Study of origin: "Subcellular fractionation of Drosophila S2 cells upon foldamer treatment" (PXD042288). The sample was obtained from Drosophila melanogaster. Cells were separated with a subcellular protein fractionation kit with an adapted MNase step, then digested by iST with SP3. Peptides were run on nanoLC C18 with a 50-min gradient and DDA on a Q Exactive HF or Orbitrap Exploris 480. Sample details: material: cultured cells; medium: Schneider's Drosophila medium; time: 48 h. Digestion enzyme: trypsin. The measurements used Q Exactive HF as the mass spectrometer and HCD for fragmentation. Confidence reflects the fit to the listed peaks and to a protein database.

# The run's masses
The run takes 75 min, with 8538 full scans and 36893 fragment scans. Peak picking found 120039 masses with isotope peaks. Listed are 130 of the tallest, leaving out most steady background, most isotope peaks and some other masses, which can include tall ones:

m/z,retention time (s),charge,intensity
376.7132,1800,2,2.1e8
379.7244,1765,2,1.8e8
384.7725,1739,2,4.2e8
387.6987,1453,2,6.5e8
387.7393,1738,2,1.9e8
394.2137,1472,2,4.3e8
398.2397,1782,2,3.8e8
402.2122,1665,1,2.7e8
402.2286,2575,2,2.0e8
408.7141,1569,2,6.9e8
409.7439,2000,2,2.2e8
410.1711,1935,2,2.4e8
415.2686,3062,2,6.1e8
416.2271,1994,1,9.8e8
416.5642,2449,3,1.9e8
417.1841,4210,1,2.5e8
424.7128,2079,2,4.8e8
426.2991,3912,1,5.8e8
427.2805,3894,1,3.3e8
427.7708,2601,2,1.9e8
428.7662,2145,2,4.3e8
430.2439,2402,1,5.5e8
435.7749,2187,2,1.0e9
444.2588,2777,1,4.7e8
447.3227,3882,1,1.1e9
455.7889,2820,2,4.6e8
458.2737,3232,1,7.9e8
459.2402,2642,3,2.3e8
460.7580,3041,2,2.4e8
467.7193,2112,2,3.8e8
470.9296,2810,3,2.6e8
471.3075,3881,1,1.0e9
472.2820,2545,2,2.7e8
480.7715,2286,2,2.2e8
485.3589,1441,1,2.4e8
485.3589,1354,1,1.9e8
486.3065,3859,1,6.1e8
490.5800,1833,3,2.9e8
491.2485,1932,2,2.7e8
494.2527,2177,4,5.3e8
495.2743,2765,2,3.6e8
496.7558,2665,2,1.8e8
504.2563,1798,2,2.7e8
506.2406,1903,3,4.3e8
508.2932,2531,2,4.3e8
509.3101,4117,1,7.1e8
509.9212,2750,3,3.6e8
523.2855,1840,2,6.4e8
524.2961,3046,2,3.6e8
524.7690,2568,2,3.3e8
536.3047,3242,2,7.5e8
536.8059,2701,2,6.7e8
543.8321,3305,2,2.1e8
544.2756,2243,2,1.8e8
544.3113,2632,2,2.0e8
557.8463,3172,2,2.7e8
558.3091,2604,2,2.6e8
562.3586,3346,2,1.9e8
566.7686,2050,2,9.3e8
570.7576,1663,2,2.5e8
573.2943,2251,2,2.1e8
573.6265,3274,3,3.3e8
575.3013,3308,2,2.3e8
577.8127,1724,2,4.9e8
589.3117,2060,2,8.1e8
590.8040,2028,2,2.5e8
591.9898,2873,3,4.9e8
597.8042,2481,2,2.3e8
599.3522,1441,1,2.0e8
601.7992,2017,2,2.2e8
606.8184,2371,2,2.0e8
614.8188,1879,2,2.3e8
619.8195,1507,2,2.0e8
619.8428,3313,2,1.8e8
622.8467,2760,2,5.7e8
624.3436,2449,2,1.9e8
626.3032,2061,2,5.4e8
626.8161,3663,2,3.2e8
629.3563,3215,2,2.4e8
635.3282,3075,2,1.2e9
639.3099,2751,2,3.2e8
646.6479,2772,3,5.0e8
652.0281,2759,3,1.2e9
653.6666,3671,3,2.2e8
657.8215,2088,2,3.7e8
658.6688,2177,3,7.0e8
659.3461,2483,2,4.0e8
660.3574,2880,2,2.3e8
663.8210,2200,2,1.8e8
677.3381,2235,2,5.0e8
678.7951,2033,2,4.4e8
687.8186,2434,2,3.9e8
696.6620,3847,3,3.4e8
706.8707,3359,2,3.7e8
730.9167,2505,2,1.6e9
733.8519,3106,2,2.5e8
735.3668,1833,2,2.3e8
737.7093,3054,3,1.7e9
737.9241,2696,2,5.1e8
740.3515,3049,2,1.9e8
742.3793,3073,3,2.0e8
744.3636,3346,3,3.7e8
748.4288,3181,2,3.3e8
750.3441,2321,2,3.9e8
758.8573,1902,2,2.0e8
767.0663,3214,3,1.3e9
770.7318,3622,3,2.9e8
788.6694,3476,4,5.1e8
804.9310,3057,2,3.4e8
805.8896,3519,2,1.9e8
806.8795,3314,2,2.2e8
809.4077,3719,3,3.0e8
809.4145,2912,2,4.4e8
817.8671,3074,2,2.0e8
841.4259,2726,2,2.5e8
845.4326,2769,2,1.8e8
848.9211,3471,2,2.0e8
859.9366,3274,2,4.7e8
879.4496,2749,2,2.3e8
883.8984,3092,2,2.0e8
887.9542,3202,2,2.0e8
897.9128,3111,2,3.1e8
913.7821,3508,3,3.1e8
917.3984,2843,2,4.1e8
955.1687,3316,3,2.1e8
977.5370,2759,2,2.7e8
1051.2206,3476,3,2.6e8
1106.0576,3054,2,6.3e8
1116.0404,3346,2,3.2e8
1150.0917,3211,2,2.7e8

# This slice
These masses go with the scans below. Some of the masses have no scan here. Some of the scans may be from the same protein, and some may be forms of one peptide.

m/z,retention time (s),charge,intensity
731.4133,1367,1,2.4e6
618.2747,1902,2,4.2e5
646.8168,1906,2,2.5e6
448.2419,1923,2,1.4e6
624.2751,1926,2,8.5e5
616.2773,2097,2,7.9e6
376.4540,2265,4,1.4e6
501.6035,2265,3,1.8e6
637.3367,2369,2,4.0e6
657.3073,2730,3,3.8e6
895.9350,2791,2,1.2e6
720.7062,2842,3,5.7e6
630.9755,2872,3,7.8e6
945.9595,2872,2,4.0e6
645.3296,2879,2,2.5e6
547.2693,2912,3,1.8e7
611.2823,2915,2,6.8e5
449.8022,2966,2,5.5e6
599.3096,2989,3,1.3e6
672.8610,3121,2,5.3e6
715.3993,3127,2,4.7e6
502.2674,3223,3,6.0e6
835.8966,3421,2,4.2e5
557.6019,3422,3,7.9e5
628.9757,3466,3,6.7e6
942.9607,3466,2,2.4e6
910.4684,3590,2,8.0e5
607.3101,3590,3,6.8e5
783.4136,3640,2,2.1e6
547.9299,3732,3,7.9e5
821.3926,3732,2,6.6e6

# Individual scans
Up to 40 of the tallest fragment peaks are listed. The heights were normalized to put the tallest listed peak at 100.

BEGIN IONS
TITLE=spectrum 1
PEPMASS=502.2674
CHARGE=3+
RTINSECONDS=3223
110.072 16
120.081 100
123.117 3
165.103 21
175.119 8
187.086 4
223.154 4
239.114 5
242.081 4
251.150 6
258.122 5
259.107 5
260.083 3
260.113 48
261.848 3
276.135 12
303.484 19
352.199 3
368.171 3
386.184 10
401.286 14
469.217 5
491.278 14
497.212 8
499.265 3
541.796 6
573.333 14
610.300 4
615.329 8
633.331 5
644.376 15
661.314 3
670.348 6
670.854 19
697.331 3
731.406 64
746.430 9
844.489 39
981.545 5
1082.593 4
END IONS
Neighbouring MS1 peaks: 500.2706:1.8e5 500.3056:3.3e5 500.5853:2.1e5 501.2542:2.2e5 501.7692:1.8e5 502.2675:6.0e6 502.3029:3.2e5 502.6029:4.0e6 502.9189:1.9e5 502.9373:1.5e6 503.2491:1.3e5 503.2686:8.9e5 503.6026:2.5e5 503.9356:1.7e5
Assigned peaks:
y1 +R 175.119
y3 +LL 401.286
y5 +GD 573.333
y6 +A 644.376
y7 +S 731.406
y8 +L 844.489
y9 +H 981.545
y9 2+ 491.278
y10 +T 1082.593
y10 2+ 541.796
y11 2+ +F 615.329
b2 +FQ 276.135
b5 +FTH 661.314
y12-H2O 2+ 670.348
y12-NH3 2+ 670.854
b2-H2O 258.122
b2-NH3 259.107
internal-HL-CO 223.154
internal-TH 239.114
internal-HL 251.150
internal-THL 352.199
internal-FTH-H2O 368.171
internal-FTH 386.184
internal-FTHL 499.265
imm H 110.072
imm F 120.081
Possible peptides: {"FQFTHLSAGDLLR": "99%"}
From: adenylate kinase (Cmpk, Q8IGD0)

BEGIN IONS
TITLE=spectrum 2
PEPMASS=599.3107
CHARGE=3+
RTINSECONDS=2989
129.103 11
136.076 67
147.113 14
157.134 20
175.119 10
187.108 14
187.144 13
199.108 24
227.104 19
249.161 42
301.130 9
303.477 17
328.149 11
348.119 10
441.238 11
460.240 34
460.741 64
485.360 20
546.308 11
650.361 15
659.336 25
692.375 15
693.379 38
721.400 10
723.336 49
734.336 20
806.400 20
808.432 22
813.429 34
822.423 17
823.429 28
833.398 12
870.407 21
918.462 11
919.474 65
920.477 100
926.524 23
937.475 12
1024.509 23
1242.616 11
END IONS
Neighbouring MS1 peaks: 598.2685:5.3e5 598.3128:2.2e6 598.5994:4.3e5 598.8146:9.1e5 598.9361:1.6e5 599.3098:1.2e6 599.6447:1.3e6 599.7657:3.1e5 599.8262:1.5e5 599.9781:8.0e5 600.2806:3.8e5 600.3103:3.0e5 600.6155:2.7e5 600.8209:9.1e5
Assigned peaks:
y1 +K 147.113
y6 723.336
y7 +F 870.407
y13 2+ 806.400
b7 813.429
y1-H2O 129.103
y6-CH4SO 659.336
a2 157.134
imm Y 136.076
Possible peptides: {"AIYHTLNLFNM(+15.99)DVTK": "90%"}
From: V-type proton ATPase subunit a (Vha100-2, Q9VE75)

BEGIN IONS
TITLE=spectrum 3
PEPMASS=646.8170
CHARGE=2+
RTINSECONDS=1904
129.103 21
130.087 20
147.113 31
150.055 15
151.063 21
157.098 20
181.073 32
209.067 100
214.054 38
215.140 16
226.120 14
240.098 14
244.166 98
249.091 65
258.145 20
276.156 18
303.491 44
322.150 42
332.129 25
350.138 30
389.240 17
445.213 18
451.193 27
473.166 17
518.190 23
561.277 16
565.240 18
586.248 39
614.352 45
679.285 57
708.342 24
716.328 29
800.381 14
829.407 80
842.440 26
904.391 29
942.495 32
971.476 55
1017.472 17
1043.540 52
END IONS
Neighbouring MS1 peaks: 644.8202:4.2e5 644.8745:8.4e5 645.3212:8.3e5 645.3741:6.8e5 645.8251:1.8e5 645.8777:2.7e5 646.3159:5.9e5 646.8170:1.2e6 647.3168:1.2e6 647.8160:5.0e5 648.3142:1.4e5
Assigned peaks:
y1 +K 147.113
y2 +P 244.166
y6 716.328
y7 +L 829.407
y8 +I 942.495
y9 +T 1043.540
b2 +TM(+15.99) 249.091
b3 +T 350.138
y1-H2O 129.103
y1-NH3 130.087
b3-H2O 332.129
b4-H2O 445.213
internal-QDND 473.166
Possible peptides: {"TM(+15.99)TILQDNDPK as its M+1 isotope": "99%"}
From: FI01459p (Fam114A, Q9VF39)

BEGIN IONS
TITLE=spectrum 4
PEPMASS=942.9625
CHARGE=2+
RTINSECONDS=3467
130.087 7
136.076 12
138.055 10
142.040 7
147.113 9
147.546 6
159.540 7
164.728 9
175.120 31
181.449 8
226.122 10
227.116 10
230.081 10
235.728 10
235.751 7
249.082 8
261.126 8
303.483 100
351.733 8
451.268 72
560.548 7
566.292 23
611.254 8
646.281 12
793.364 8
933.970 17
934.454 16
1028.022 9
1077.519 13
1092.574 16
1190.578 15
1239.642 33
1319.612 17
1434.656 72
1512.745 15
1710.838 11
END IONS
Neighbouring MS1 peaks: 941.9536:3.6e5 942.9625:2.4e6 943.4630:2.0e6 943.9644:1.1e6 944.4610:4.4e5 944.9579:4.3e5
Assigned peaks:
y1 +R 175.120
y3 +YI 451.268
y4 +D 566.292
y9 1092.574
y10 +F 1239.642
y13 +GSE 1512.745
b6 646.281
b11 1190.578
b13 +ED 1434.656
b2-NH3 227.116
prec-NH3 2+ 934.454
imm Y 136.076
Possible peptides: {"SREGSEFGNLIEDYIR": "90%"}
From: adenylate kinase (Cmpk, Q8IGD0)

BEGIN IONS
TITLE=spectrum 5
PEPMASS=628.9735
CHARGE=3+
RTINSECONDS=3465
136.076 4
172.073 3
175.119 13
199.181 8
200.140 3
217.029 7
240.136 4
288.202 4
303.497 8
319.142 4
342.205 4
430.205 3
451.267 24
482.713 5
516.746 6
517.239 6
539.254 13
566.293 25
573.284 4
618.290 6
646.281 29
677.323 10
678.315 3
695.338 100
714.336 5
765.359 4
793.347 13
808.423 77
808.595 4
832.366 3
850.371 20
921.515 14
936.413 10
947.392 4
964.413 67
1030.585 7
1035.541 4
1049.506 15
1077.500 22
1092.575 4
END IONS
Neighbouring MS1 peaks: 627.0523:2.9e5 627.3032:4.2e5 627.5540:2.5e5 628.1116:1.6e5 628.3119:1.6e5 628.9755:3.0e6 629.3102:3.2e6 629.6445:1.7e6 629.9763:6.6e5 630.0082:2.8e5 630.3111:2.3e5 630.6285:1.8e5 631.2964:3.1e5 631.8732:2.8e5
The same neutral mass as scan 4, in a different charge state and at about the same time. The peaks in common include scan 4's b6, y1, y3, y4 and y9.
Assigned peaks:
y1 +R 175.119
y2 +I 288.202
y3 +Y 451.267
y4 +D 566.293
y5 +E 695.338
y6 +I 808.423
y7 +L 921.515
y8 +N 1035.541
y9 +G 1092.575
b4 430.205
b5 +S 517.239
b6 +E 646.281
b7 +F 793.347
b8 +G 850.371
b9 +N 964.413
b9 2+ 482.713
b10 +L 1077.500
b10 2+ 539.254
y5-H2O 677.323
y5-NH3 678.315
b8-H2O 832.366
b9-NH3 947.392
a6 618.290
a7 765.359
a10 1049.506
internal-GN 172.073
internal-FGN 319.142
imm Y 136.076
Possible peptides: {"SREGSEFGNLIEDYIR": "99%"}
From: adenylate kinase (Cmpk, Q8IGD0)

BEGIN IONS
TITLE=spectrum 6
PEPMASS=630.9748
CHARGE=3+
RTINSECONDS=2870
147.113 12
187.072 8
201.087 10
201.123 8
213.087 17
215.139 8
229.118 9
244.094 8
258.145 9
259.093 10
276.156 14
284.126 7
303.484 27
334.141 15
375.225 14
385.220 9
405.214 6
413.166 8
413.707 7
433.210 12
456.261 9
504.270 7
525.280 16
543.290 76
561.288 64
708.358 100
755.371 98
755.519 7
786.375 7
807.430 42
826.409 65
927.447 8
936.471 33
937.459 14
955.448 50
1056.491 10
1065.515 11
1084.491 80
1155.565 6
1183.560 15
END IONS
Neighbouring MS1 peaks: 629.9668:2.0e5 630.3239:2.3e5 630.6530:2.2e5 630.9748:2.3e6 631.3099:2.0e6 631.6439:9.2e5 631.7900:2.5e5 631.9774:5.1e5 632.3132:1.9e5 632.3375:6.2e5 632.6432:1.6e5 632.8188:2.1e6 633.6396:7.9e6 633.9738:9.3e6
Assigned peaks:
y1 +K 147.113
y2 +E 276.156
y3 +V 375.225
y4 +E 504.270
y5 +G 561.288
y6 +F 708.358
y7 +V 807.430
y8 +E 936.471
y9 +E 1065.515
b3 +RID 385.220
b4 +A 456.261
b5 +S 543.290
b7 +PD 755.371
b8 +A 826.409
b8 2+ 413.707
b9 +E 955.448
b10 +E 1084.491
b11 +V 1183.560
y2-H2O 258.145
b5-H2O 525.280
a10 1056.491
a11 1155.565
internal-DA 187.072
internal-AE 201.087
internal-ID-CO 201.123
internal-PD 213.087
internal-ID 229.118
internal-EE 259.093
internal-PDA 284.126
internal-FGE 334.141
internal-PDAE 413.166
internal-EVFG 433.210
Possible peptides: {"RIDASPDAEEVFGEVEK": "99%"}
From: adenylate kinase (Cmpk, Q8IGD0)

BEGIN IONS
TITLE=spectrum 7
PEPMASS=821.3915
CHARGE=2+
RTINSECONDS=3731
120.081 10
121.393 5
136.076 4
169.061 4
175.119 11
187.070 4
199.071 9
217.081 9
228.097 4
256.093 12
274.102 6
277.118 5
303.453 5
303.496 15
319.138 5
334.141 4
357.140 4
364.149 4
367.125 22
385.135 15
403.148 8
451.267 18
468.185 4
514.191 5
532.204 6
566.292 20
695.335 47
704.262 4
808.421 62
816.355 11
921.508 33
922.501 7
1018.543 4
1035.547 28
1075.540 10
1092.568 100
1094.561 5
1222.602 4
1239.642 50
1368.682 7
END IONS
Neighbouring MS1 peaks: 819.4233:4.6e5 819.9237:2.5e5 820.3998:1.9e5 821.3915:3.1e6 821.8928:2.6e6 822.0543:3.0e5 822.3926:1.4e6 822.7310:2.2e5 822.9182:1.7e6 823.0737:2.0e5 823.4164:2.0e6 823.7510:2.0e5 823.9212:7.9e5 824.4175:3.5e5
Compared with scan 5, the neutral mass is about 243.13 Da lighter. The peaks in common include scan 5's y1, y3, y4, y5, y6, y7, y8 and y9. Moved by the same mass: scan 5's b4 to 187.070 (b2 here), b5 to 274.102 (b3 here), b6 to 403.148 (b4 here).
Assigned peaks:
y1 +R 175.119
y3 +YI 451.267
y4 +D 566.292
y5 +E 695.335
y6 +I 808.421
y7 +L 921.508
y8 +N 1035.547
y9 +G 1092.568
y10 +F 1239.642
y11 +E 1368.682
b2 +EG 187.070
b3 +S 274.102
b4 +E 403.148
y9-NH3 1075.540
y10-NH3 1222.602
b2-H2O 169.061
b3-H2O 256.093
b4-H2O 385.135
b5-H2O 532.204
b7-NH3 704.262
b8-H2O 816.355
internal-SE-H2O 199.071
internal-SE 217.081
internal-EF 277.118
internal-FGN 319.138
internal-EFG 334.141
internal-SEF 364.149
imm F 120.081
imm Y 136.076
Possible peptides: {"EGSEFGNLIEDYIR": "99%"}
From: adenylate kinase (Cmpk, Q8IGD0)

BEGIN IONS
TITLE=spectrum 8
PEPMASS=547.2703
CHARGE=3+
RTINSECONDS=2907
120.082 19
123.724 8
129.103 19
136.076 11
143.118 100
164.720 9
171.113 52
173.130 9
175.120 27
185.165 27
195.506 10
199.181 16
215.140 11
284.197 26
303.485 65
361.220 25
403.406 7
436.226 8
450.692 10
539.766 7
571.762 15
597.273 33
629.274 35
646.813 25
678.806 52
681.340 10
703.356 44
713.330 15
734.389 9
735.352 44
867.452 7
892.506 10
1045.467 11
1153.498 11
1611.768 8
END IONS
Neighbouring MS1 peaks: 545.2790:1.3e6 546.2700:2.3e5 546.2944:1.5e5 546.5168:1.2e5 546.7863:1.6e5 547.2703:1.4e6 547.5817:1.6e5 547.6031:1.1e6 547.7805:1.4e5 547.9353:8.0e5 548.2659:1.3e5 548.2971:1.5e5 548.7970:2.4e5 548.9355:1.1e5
Assigned peaks: -
Possible peptides: not identified

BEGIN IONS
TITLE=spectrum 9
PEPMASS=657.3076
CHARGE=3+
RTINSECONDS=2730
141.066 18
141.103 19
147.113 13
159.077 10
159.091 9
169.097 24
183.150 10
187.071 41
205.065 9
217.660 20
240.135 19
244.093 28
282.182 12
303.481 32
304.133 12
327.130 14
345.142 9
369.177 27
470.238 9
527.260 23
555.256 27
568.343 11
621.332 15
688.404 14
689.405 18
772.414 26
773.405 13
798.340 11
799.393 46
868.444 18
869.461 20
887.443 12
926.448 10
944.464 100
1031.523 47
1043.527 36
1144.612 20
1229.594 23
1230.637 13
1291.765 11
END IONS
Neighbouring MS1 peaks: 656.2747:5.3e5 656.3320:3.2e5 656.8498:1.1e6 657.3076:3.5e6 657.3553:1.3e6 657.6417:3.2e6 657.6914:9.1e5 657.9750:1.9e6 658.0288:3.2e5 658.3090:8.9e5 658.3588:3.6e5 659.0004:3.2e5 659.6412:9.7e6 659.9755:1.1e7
Assigned peaks: -
Possible peptides: unassigned

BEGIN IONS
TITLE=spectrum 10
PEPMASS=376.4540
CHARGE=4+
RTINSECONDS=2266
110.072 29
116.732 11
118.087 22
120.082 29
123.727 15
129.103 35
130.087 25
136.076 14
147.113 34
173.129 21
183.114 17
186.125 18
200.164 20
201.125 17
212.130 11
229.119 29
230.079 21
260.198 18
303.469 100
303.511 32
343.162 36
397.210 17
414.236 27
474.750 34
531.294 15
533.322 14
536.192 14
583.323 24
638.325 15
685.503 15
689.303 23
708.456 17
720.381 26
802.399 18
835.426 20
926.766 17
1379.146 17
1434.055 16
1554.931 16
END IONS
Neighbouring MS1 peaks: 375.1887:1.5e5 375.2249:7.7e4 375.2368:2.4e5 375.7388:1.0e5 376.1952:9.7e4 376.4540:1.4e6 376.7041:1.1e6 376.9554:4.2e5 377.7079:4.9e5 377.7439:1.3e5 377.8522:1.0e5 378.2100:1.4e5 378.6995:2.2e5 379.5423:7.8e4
Assigned peaks:
y1 +K 147.113
y2 +I 260.198
y5 +EGH 583.323
y6 +H 720.381
y8 2+ +LD 474.750
y9 2+ +L 531.294
b2 +LD 229.119
b3 +N 343.162
y1-H2O 129.103
y1-NH3 130.087
a2 201.125
imm H 110.072
Possible peptides: {"LDNVLLDHEGHIK": "99%"}
From: Atypical protein kinase C (aPKC, A1Z9X0)

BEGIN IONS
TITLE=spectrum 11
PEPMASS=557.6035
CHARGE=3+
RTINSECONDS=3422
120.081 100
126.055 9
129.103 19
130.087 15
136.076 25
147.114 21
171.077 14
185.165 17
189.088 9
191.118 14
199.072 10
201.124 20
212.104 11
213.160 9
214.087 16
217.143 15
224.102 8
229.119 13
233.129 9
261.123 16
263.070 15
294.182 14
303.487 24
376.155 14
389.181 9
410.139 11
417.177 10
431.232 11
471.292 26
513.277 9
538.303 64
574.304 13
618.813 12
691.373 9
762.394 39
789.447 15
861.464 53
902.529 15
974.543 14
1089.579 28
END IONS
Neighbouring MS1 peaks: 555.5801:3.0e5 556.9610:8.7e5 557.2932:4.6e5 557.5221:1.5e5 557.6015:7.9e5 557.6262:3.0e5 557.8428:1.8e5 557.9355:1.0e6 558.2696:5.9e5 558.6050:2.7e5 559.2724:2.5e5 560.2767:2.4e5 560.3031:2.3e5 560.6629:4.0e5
Assigned peaks:
y1 +K 147.114
y2 +F 294.182
y4 +PF 538.303
y6 +SH 762.394
y7 +V 861.464
y7 2+ 431.232
y8 +I 974.543
y9 +D 1089.579
y10 2+ +M(+15.99) 618.813
y1-H2O 129.103
y1-NH3 130.087
b2-H2O 199.072
b4-H2O 417.177
a2 189.088
internal-IV-CO 185.165
internal-DI-CO 201.124
internal-IV 213.160
internal-DI 229.119
internal-M(+15.99)D 263.070
internal-M(+15.99)DI 376.155
internal-FM(+15.99)D 410.139
imm F 120.081
Possible peptides: {"ESAFM(+15.99)DIVSHPFFK": "99%"}
From: Atypical protein kinase C (aPKC, A1Z9X0)

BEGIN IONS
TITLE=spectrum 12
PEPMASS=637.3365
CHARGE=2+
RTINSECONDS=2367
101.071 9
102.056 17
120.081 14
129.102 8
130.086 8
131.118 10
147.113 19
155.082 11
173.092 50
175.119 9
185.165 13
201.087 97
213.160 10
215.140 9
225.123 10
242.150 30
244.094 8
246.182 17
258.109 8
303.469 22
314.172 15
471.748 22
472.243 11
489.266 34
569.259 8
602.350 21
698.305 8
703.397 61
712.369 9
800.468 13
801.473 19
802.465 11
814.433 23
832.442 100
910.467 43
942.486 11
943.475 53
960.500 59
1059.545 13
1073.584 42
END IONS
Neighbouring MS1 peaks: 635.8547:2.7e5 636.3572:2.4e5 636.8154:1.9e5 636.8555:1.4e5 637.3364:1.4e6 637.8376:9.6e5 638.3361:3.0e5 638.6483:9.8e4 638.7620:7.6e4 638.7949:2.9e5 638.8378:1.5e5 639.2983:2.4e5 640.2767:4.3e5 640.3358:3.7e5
Assigned peaks:
y1 +K 147.113
y2 +V 246.182
y4 +NE 489.266
y5 +I 602.350
y6 +T 703.397
y7 +E 832.442
y8 +Q 960.500
y9 +L 1073.584
b2 +AE 201.087
b3 +L 314.172
y1-H2O 129.102
y1-NH3 130.086
y4-NH3 472.243
y7-H2O 814.433
y8-H2O 942.486
y8-NH3 943.475
y8-H2O 2+ 471.748
a2 173.092
internal-TI 215.140
internal-LQ 242.150
internal-NE 244.094
internal-QE 258.109
imm Q 101.071
imm E 102.056
Possible peptides: {"AELQETINEVK": "99%"}
From: FI01459p (Fam114A, Q9VF39)

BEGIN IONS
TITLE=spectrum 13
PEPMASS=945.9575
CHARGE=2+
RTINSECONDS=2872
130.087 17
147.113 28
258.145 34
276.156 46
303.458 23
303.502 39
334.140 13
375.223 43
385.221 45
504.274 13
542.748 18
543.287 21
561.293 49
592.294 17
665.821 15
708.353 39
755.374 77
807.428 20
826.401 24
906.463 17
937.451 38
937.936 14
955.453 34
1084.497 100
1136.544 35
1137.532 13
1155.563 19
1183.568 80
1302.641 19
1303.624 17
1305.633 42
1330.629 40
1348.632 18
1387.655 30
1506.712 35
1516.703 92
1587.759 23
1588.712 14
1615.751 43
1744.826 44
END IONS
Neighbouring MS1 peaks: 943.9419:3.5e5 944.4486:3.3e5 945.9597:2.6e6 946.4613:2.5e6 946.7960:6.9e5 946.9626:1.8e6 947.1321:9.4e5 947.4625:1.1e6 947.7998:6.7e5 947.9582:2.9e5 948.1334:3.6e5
The same neutral mass as scan 6, in a different charge state and at about the same time. Recurring here: that scan's b11, y1, y2, y3, y4, y5, y6 and y7.
Assigned peaks:
y1 +K 147.113
y2 +E 276.156
y3 +V 375.223
y4 +E 504.274
y5 +G 561.293
y6 +F 708.353
y7 +V 807.428
y10 +AEE 1136.544
y12 +PD 1348.632
y14 +AS 1506.712
b3 +RID 385.221
b5 +AS 543.287
b7 +PD 755.374
b8 +A 826.401
b9 +E 955.453
b10 +E 1084.497
b10 2+ 542.748
b11 +V 1183.568
b11 2+ 592.294
b12 +F 1330.629
b12 2+ 665.821
b13 +G 1387.655
b14 +E 1516.703
b15 +V 1615.751
b16 +E 1744.826
y1-NH3 130.087
y2-H2O 258.145
a11 1155.563
a12 1302.641
prec-NH3 2+ 937.451
internal-FGE 334.140
Possible peptides: {"RIDASPDAEEVFGEVEK": "99%"}
From: adenylate kinase (Cmpk, Q8IGD0)

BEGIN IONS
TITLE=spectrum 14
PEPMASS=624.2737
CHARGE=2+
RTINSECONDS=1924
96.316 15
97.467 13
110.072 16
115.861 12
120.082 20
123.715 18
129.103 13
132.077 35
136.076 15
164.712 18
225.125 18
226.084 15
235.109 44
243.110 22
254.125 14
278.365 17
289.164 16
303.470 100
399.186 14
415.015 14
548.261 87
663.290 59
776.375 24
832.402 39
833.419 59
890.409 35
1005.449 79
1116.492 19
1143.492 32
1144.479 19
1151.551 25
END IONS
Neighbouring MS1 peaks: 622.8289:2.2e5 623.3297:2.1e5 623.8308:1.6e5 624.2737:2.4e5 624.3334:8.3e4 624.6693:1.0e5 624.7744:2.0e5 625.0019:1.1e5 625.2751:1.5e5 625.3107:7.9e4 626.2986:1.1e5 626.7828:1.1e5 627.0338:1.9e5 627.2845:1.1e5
Assigned peaks:
y2 +NR 289.164
y4 +GW(+15.99) 548.261
y5 +D 663.290
y6 +L 776.375
y7 +N 890.409
y8 +D 1005.449
b2 +NQ 243.110
y9-NH3 1116.492
b2-NH3 226.084
Possible peptides: {"NQDNLDGW(+15.99)NR": "75%"}
From: adenylate kinase (Cmpk, Q8IGD0), if the peptide is right

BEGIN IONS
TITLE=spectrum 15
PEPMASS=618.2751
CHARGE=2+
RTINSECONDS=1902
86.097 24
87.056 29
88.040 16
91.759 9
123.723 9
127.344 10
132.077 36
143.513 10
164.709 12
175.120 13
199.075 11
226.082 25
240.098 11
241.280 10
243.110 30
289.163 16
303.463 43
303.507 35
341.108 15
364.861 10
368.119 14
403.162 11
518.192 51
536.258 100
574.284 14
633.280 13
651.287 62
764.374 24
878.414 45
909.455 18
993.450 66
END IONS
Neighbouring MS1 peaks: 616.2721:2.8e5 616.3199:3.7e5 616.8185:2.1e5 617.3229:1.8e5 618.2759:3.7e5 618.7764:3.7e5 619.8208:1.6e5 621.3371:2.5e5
Assigned peaks:
y1 +R 175.120
y2 +N 289.163
y4 +GW(+3.99) 536.258
y5 +D 651.287
y6 +L 764.374
y7 +N 878.414
y8 +D 993.450
b2 +NQ 243.110
y5-H2O 633.280
b2-NH3 226.082
b3-NH3 341.108
a1 87.056
imm L/I 86.097
imm D 88.040
Possible peptides: {"NQDNLDGW(+3.99)NR": "90%"}
From: adenylate kinase (Cmpk, Q8IGD0)

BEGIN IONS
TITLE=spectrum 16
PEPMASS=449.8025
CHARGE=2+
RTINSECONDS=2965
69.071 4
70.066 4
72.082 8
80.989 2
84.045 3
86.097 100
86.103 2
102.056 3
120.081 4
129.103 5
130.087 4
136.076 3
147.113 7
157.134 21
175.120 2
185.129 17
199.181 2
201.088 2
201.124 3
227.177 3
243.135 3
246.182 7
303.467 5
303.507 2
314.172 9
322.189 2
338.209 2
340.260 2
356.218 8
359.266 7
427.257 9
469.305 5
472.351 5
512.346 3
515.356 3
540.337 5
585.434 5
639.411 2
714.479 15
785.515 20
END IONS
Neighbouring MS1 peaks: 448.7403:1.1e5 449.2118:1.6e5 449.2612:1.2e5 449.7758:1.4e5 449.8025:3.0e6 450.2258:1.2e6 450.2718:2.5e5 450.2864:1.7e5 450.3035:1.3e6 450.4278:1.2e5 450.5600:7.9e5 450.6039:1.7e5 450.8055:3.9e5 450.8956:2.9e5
Assigned peaks:
y1 +K 147.113
y2 +V 246.182
y3 +L 359.266
y4 +L 472.351
y5 +L 585.434
y6 +E 714.479
y7 +A 785.515
b2 +IA 185.129
b3 +E 314.172
b4 +L 427.257
b5 +L 540.337
y1-H2O 129.103
y1-NH3 130.087
a2 157.134
a5 512.346
internal-LL-CO 199.181
internal-AE 201.088
internal-LL 227.177
internal-EL 243.135
internal-ELL-H2O 338.209
internal-LLL 340.260
internal-ELL 356.218
internal-ELLL 469.305
imm V 72.082
imm E-H2O 84.045
imm L/I 86.097
imm E 102.056
Possible peptides: {"IAELLLVK": "99%"}
From: FI01459p (Fam114A, Q9VF39)

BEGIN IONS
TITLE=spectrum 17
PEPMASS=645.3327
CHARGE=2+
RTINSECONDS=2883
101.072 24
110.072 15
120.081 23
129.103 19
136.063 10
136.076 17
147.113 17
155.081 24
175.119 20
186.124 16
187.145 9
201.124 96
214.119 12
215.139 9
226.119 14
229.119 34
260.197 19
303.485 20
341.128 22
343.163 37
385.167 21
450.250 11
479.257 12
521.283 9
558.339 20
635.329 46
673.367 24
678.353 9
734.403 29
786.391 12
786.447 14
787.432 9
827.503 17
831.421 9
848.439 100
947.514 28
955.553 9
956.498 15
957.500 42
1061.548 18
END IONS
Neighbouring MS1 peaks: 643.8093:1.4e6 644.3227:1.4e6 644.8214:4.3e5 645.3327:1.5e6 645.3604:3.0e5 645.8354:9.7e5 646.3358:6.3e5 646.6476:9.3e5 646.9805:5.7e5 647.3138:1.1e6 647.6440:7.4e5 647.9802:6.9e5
Assigned peaks:
y1 +R 175.119
y3 +FQ 450.250
y4 +A 521.283
y5 +N 635.329
y6 +V 734.403
y7 +N 848.439
y8 +V 947.514
y9 +N 1061.548
b2 +DL 229.119
b3 +N 343.163
y7-NH3 831.421
a2 201.124
internal-NV-CO 186.124
internal-NV 214.119
imm Q 101.072
imm F 120.081
Possible peptides: {"DLNVNVNAFQR": "99%"}
From: V-type proton ATPase subunit a (Vha100-2, Q9VE75)

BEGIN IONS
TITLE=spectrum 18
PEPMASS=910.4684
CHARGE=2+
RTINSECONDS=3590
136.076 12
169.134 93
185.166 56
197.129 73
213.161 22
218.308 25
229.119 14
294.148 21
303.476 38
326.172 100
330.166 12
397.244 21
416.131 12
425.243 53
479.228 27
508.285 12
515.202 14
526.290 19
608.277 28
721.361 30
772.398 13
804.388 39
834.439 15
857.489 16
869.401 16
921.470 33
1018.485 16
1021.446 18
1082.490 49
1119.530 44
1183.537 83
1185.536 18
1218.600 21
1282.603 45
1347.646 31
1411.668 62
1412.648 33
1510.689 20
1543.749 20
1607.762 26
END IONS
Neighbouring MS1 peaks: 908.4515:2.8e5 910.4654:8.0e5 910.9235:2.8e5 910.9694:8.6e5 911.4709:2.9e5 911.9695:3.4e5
Assigned peaks:
y2 +M[+15.9949]K 294.148
y4 +NA 479.228
y5 +E 608.277
y6 +L 721.361
y7 +L 834.439
y8 +S 921.470
y9 +C[+58.0055] 1082.490
y10 +T 1183.537
y11 +V 1282.603
y12 +E 1411.668
y13 +V 1510.689
y14 +P 1607.762
y14 2+ 804.388
b2 +IV 213.161
y9-CH4SO 1018.485
y10-CH4SO 1119.530
y11-CH4SO 1218.600
y12-CH4SO 1347.646
a2 185.166
internal-VP-CO 169.134
internal-VP 197.129
internal-VE 229.119
internal-PVE 326.172
internal-EVT 330.166
internal-VPVE 425.243
internal-PVEVT 526.290
Possible peptides: {"IVPVEVTC[+58.0055]SLLENAM[+15.9949]K": "90%"}
From: adenylate kinase (Cmpk, Q8IGD0)

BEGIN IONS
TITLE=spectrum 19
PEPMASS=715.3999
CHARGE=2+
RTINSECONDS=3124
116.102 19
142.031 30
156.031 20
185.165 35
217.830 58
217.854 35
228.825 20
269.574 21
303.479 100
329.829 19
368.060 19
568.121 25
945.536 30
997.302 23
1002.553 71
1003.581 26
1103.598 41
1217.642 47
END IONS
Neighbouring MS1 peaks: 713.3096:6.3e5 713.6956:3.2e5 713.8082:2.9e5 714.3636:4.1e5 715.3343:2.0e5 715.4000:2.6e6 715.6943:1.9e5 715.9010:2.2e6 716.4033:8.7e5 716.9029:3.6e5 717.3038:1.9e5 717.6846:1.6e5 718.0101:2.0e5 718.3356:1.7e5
Assigned peaks:
y9 945.536
y10 +G 1002.553
y11 +T 1103.598
y12 +N 1217.642
a2 185.165
Possible peptides: {"VLNTGLDTLEGIGK": "90%"}
From: FI01459p (Fam114A, Q9VF39)

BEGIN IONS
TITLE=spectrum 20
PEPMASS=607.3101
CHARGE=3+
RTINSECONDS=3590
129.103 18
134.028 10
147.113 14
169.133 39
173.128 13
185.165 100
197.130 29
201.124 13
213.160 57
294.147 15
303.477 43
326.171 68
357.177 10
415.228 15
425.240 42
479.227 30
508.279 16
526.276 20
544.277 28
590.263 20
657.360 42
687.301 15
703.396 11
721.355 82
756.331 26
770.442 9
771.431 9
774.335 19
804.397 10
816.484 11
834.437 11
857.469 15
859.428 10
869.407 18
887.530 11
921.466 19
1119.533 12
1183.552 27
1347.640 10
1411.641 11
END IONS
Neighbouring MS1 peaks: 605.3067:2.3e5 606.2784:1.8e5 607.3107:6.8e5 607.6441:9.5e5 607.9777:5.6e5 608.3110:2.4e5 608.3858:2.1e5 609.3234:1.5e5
Same neutral mass as scan 18, in a different charge state and at about the same time. The peaks in common include scan 18's b2, y2, y4, y6, y7, y8, y12 and y14 2+.
Assigned peaks:
y1 +K 147.113
y2 +M[+15.9949] 294.147
y4 +NA 479.227
y6 +LE 721.355
y7 +L 834.437
y8 +S 921.466
y12 1411.641
y14 2+ +PV 804.397
b2 +IV 213.160
y1-H2O 129.103
y4-CH4SO 415.228
y5-H2O 590.263
y6-CH4SO 657.360
y7-CH4SO 770.442
y8-CH4SO 857.469
y10-CH4SO 1119.533
y12-CH4SO 1347.640
a2 185.165
internal-VP-CO 169.133
internal-VT-CO 173.128
internal-VP 197.130
internal-VT 201.124
internal-PVE 326.171
internal-LEN 357.177
internal-VPVE 425.240
internal-PVEVTC[+58.0055] 687.301
Possible peptides: {"IVPVEVTC[+58.0055]SLLENAM[+15.9949]K": "90%"}
From: adenylate kinase (Cmpk, Q8IGD0)

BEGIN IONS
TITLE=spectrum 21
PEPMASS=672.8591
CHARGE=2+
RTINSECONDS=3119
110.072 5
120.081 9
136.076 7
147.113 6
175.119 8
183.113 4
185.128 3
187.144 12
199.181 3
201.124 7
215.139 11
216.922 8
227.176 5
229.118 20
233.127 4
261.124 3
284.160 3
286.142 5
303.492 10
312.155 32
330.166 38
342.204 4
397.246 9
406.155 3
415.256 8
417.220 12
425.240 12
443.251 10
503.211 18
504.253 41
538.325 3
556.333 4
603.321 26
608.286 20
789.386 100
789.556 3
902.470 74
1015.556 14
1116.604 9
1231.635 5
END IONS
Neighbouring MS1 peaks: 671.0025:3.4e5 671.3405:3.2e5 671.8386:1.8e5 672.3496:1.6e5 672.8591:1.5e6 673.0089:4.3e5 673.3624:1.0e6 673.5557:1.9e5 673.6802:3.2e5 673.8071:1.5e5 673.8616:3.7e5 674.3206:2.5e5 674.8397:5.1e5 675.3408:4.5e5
Assigned peaks:
y1 +R 175.119
y4 +GNA 417.220
y5 +S 504.253
y6 +V 603.321
y8 +DA 789.386
y9 +L 902.470
y10 +L 1015.556
y11 +T 1116.604
y12 +D 1231.635
b2 +LD 229.118
b3 +T 330.166
b4 +L 443.251
b5 +L 556.333
b3-H2O 312.155
b4-H2O 425.240
b5-H2O 538.325
a2 201.124
a4 415.256
internal-TL-CO 187.144
internal-LL-CO 199.181
internal-TL 215.139
internal-LL 227.176
internal-DAV 286.142
internal-LLD 342.204
Possible peptides: {"LDTLLDAVSGNAR": "99%"}
From: FI01459p (Fam114A, Q9VF39)

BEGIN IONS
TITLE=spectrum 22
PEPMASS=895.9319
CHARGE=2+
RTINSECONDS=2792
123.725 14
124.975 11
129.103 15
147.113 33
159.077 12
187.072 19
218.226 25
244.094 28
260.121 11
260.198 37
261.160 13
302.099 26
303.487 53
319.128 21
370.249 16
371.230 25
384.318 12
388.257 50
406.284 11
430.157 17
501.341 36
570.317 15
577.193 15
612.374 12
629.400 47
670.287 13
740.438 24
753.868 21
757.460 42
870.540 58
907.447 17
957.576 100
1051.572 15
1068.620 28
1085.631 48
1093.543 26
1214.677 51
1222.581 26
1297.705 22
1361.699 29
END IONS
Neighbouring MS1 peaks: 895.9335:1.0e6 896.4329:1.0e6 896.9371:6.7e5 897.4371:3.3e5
Assigned peaks:
y1 +K 147.113
y2 +L 260.198
y3 +Q 388.257
y4 +L 501.341
y5 +Q 629.400
y6 +Q 757.460
y7 +L 870.540
y8 +S 957.576
y9 +Q 1085.631
y10 +E 1214.677
b2 +DA 187.072
b3 +D 302.099
b4 +Q 430.157
b5 +M(+15.99) 577.193
y1-H2O 129.103
y3-H2O 370.249
y3-NH3 371.230
y5-NH3 612.374
y6-NH3 740.438
a2 159.077
internal-DQ 244.094
Possible peptides: {"DADQM(+15.99)EQSLQQLQLK": "99%"}
From: a variant or close relative of FI01459p (Fam114A, Q9VF39)

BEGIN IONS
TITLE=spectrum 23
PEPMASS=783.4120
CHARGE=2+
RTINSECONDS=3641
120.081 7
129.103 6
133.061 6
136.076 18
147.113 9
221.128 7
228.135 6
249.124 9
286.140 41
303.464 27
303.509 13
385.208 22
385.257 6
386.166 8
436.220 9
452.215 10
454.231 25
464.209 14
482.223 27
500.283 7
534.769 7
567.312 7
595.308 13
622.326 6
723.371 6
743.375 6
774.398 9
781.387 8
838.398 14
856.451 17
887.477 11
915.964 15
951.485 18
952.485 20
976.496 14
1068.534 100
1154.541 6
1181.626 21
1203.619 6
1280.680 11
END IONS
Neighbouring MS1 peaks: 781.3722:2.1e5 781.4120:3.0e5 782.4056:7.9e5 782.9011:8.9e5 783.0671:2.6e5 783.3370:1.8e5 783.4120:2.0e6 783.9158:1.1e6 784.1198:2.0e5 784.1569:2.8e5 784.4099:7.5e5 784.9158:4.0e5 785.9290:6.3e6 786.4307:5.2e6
Assigned peaks:
y3 +IPR 385.257
y4 +D 500.283
y6 +QD 743.375
y7 +I 856.451
y9 +PD 1068.534
y9 2+ 534.769
y10 +L 1181.626
y11 +V 1280.680
b3 +DGI 286.140
b4 +V 385.208
prec-H2O 2+ 774.398
internal-PDIQ 454.231
Possible peptides: {"DGIVLPDIQDDIPR": "99%"}
From: V-type proton ATPase subunit a (Vha100-2, Q9VE75)

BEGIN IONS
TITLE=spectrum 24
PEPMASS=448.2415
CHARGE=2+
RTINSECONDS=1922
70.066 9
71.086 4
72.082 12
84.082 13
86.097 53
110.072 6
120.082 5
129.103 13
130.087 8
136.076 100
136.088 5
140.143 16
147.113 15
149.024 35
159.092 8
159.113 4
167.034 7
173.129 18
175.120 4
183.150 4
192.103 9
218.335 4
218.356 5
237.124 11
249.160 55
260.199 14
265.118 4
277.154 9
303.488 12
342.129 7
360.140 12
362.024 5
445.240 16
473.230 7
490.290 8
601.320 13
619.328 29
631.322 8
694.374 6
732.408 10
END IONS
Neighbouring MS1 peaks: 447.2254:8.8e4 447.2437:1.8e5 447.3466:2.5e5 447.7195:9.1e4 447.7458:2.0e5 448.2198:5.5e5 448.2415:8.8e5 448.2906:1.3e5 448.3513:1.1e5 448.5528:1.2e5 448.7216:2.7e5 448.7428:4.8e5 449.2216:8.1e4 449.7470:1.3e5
Assigned peaks:
y1 +K 147.113
y2 +I 260.199
y4 +TE 490.290
y5 +E 619.328
y6 +I 732.408
b2 +YI 277.154
y1-H2O 129.103
y1-NH3 130.087
y5-H2O 601.320
a2 249.160
internal-ETE-H2O 342.129
internal-ETE 360.140
imm K-NH3 84.082
imm L/I 86.097
imm Y 136.076
Possible peptides: {"YIETEIK": "99%"}
From: V-type proton ATPase subunit a (Vha100-2, Q9VE75)

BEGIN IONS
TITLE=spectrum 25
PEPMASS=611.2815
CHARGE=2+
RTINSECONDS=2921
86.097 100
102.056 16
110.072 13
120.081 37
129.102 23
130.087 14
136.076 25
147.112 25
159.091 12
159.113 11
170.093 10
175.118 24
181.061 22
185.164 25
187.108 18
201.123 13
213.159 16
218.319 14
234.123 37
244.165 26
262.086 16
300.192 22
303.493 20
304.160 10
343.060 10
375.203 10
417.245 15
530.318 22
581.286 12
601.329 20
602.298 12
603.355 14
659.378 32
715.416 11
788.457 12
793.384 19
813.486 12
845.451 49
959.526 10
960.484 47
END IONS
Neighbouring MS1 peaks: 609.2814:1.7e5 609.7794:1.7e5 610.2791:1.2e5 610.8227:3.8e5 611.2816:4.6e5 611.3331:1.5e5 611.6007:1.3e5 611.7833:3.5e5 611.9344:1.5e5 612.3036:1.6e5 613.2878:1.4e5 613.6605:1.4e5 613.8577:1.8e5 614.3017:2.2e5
Assigned peaks:
y1 +R 175.118
y2 +E 304.160
y3 +L 417.245
y5 +EL 659.378
y6 +W 845.451
y7 +D 960.484
b2 +NM(+15.99) 262.086
imm L/I 86.097
imm E 102.056
imm W 159.091
Possible peptides: {"NM(+15.99)DWELLER": "99%"}
From: Atypical protein kinase C (aPKC, A1Z9X0)

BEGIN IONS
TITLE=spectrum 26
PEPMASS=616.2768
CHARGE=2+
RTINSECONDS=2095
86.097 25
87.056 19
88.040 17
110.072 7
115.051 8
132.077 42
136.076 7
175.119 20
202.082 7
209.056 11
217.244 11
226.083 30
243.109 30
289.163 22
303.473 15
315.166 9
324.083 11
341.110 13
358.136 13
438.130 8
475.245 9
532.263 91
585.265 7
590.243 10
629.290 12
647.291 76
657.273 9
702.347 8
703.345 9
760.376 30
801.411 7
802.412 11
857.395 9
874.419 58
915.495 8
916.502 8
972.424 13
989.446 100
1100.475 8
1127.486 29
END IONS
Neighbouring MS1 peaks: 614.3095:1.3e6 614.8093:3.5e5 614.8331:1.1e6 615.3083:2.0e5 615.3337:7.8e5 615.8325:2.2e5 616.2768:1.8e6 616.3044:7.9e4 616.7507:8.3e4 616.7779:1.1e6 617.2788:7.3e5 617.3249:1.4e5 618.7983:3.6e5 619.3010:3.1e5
Against scan 15, the neutral mass is about 4.00 Da lighter. The peaks in common include scan 15's b2, y1 and y2. Shifted by that mass: scan 15's y4 to 532.263, y5 to 647.291, y6 to 760.376, y7 to 874.419, y8 to 989.446.
Assigned peaks:
y1 +R 175.119
y2 +N 289.163
y3 +W 475.245
y4 +G 532.263
y5 +D 647.291
y6 +L 760.376
y7 +N 874.419
y8 +D 989.446
b2 +NQ 243.109
b3 +D 358.136
b5 +NL 585.265
y7-NH3 857.395
y8-NH3 972.424
y9-NH3 1100.475
b2-NH3 226.083
b3-NH3 341.110
a1 87.056
imm L/I 86.097
imm D 88.040
Possible peptides: {"NQDNLDGWNR": "99%"}
From: adenylate kinase (Cmpk, Q8IGD0)

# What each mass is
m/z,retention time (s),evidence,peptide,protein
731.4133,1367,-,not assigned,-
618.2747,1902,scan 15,NQDNLDGW(+3.99)NR,Cmpk
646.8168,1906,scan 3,TM(+15.99)TILQDNDPK as its M+1 isotope,Fam114A
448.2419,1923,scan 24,YIETEIK,Vha100-2
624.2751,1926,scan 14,NQDNLDGW(+15.99)NR (uncertain),"Cmpk, if the peptide is right"
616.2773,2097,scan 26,NQDNLDGWNR,Cmpk
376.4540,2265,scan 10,LDNVLLDHEGHIK,aPKC
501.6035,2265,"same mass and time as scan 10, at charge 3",LDNVLLDHEGHIK,aPKC
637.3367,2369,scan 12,AELQETINEVK,Fam114A
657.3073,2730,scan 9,not assigned,-
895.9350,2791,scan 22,DADQM(+15.99)EQSLQQLQLK,a variant or close relative of Fam114A
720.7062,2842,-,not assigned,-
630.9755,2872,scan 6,RIDASPDAEEVFGEVEK,Cmpk
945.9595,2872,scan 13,RIDASPDAEEVFGEVEK,Cmpk
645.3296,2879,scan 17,DLNVNVNAFQR,Vha100-2
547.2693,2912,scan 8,not assigned,-
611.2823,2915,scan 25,NM(+15.99)DWELLER,aPKC
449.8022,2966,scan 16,IAELLLVK,Fam114A
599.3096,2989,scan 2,AIYHTLNLFNM(+15.99)DVTK,Vha100-2
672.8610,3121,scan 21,LDTLLDAVSGNAR,Fam114A
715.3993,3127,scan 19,VLNTGLDTLEGIGK,Fam114A
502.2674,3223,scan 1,FQFTHLSAGDLLR,Cmpk
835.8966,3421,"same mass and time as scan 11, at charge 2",ESAFM(+15.99)DIVSHPFFK,aPKC
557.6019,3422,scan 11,ESAFM(+15.99)DIVSHPFFK,aPKC
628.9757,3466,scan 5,SREGSEFGNLIEDYIR,Cmpk
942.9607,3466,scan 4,SREGSEFGNLIEDYIR,Cmpk
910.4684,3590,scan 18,IVPVEVTC[+58.0055]SLLENAM[+15.9949]K,Cmpk
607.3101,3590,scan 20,IVPVEVTC[+58.0055]SLLENAM[+15.9949]K,Cmpk
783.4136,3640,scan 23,DGIVLPDIQDDIPR,Vha100-2
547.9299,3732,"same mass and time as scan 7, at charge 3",EGSEFGNLIEDYIR,Cmpk
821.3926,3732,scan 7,EGSEFGNLIEDYIR,Cmpk

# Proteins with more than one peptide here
- Scans 1, 4, 5, 6, 7, 13, 15, 18, 20 and 26: 6 peptides of adenylate kinase (Cmpk, Q8IGD0). These scans cover residues 138-150, 154-169, 173-188, 203-212 and 281-297 of its 304 residues. Scan 14 may belong here too.
- Scans 2, 17, 23 and 24: 4 peptides of V-type proton ATPase subunit a (Vha100-2, Q9VE75). These scans cover residues 39-49, 67-73, 75-88 and 302-316 of its 834 residues.
- Scans 3, 12, 16, 19, 21 and 22: 6 peptides of FI01459p (Fam114A, Q9VF39) or of its close relatives.
- Scans 10, 11 and 25: 3 peptides of Atypical protein kinase C (aPKC, A1Z9X0). These scans cover residues 391-403 and 520-542 of its 606 residues.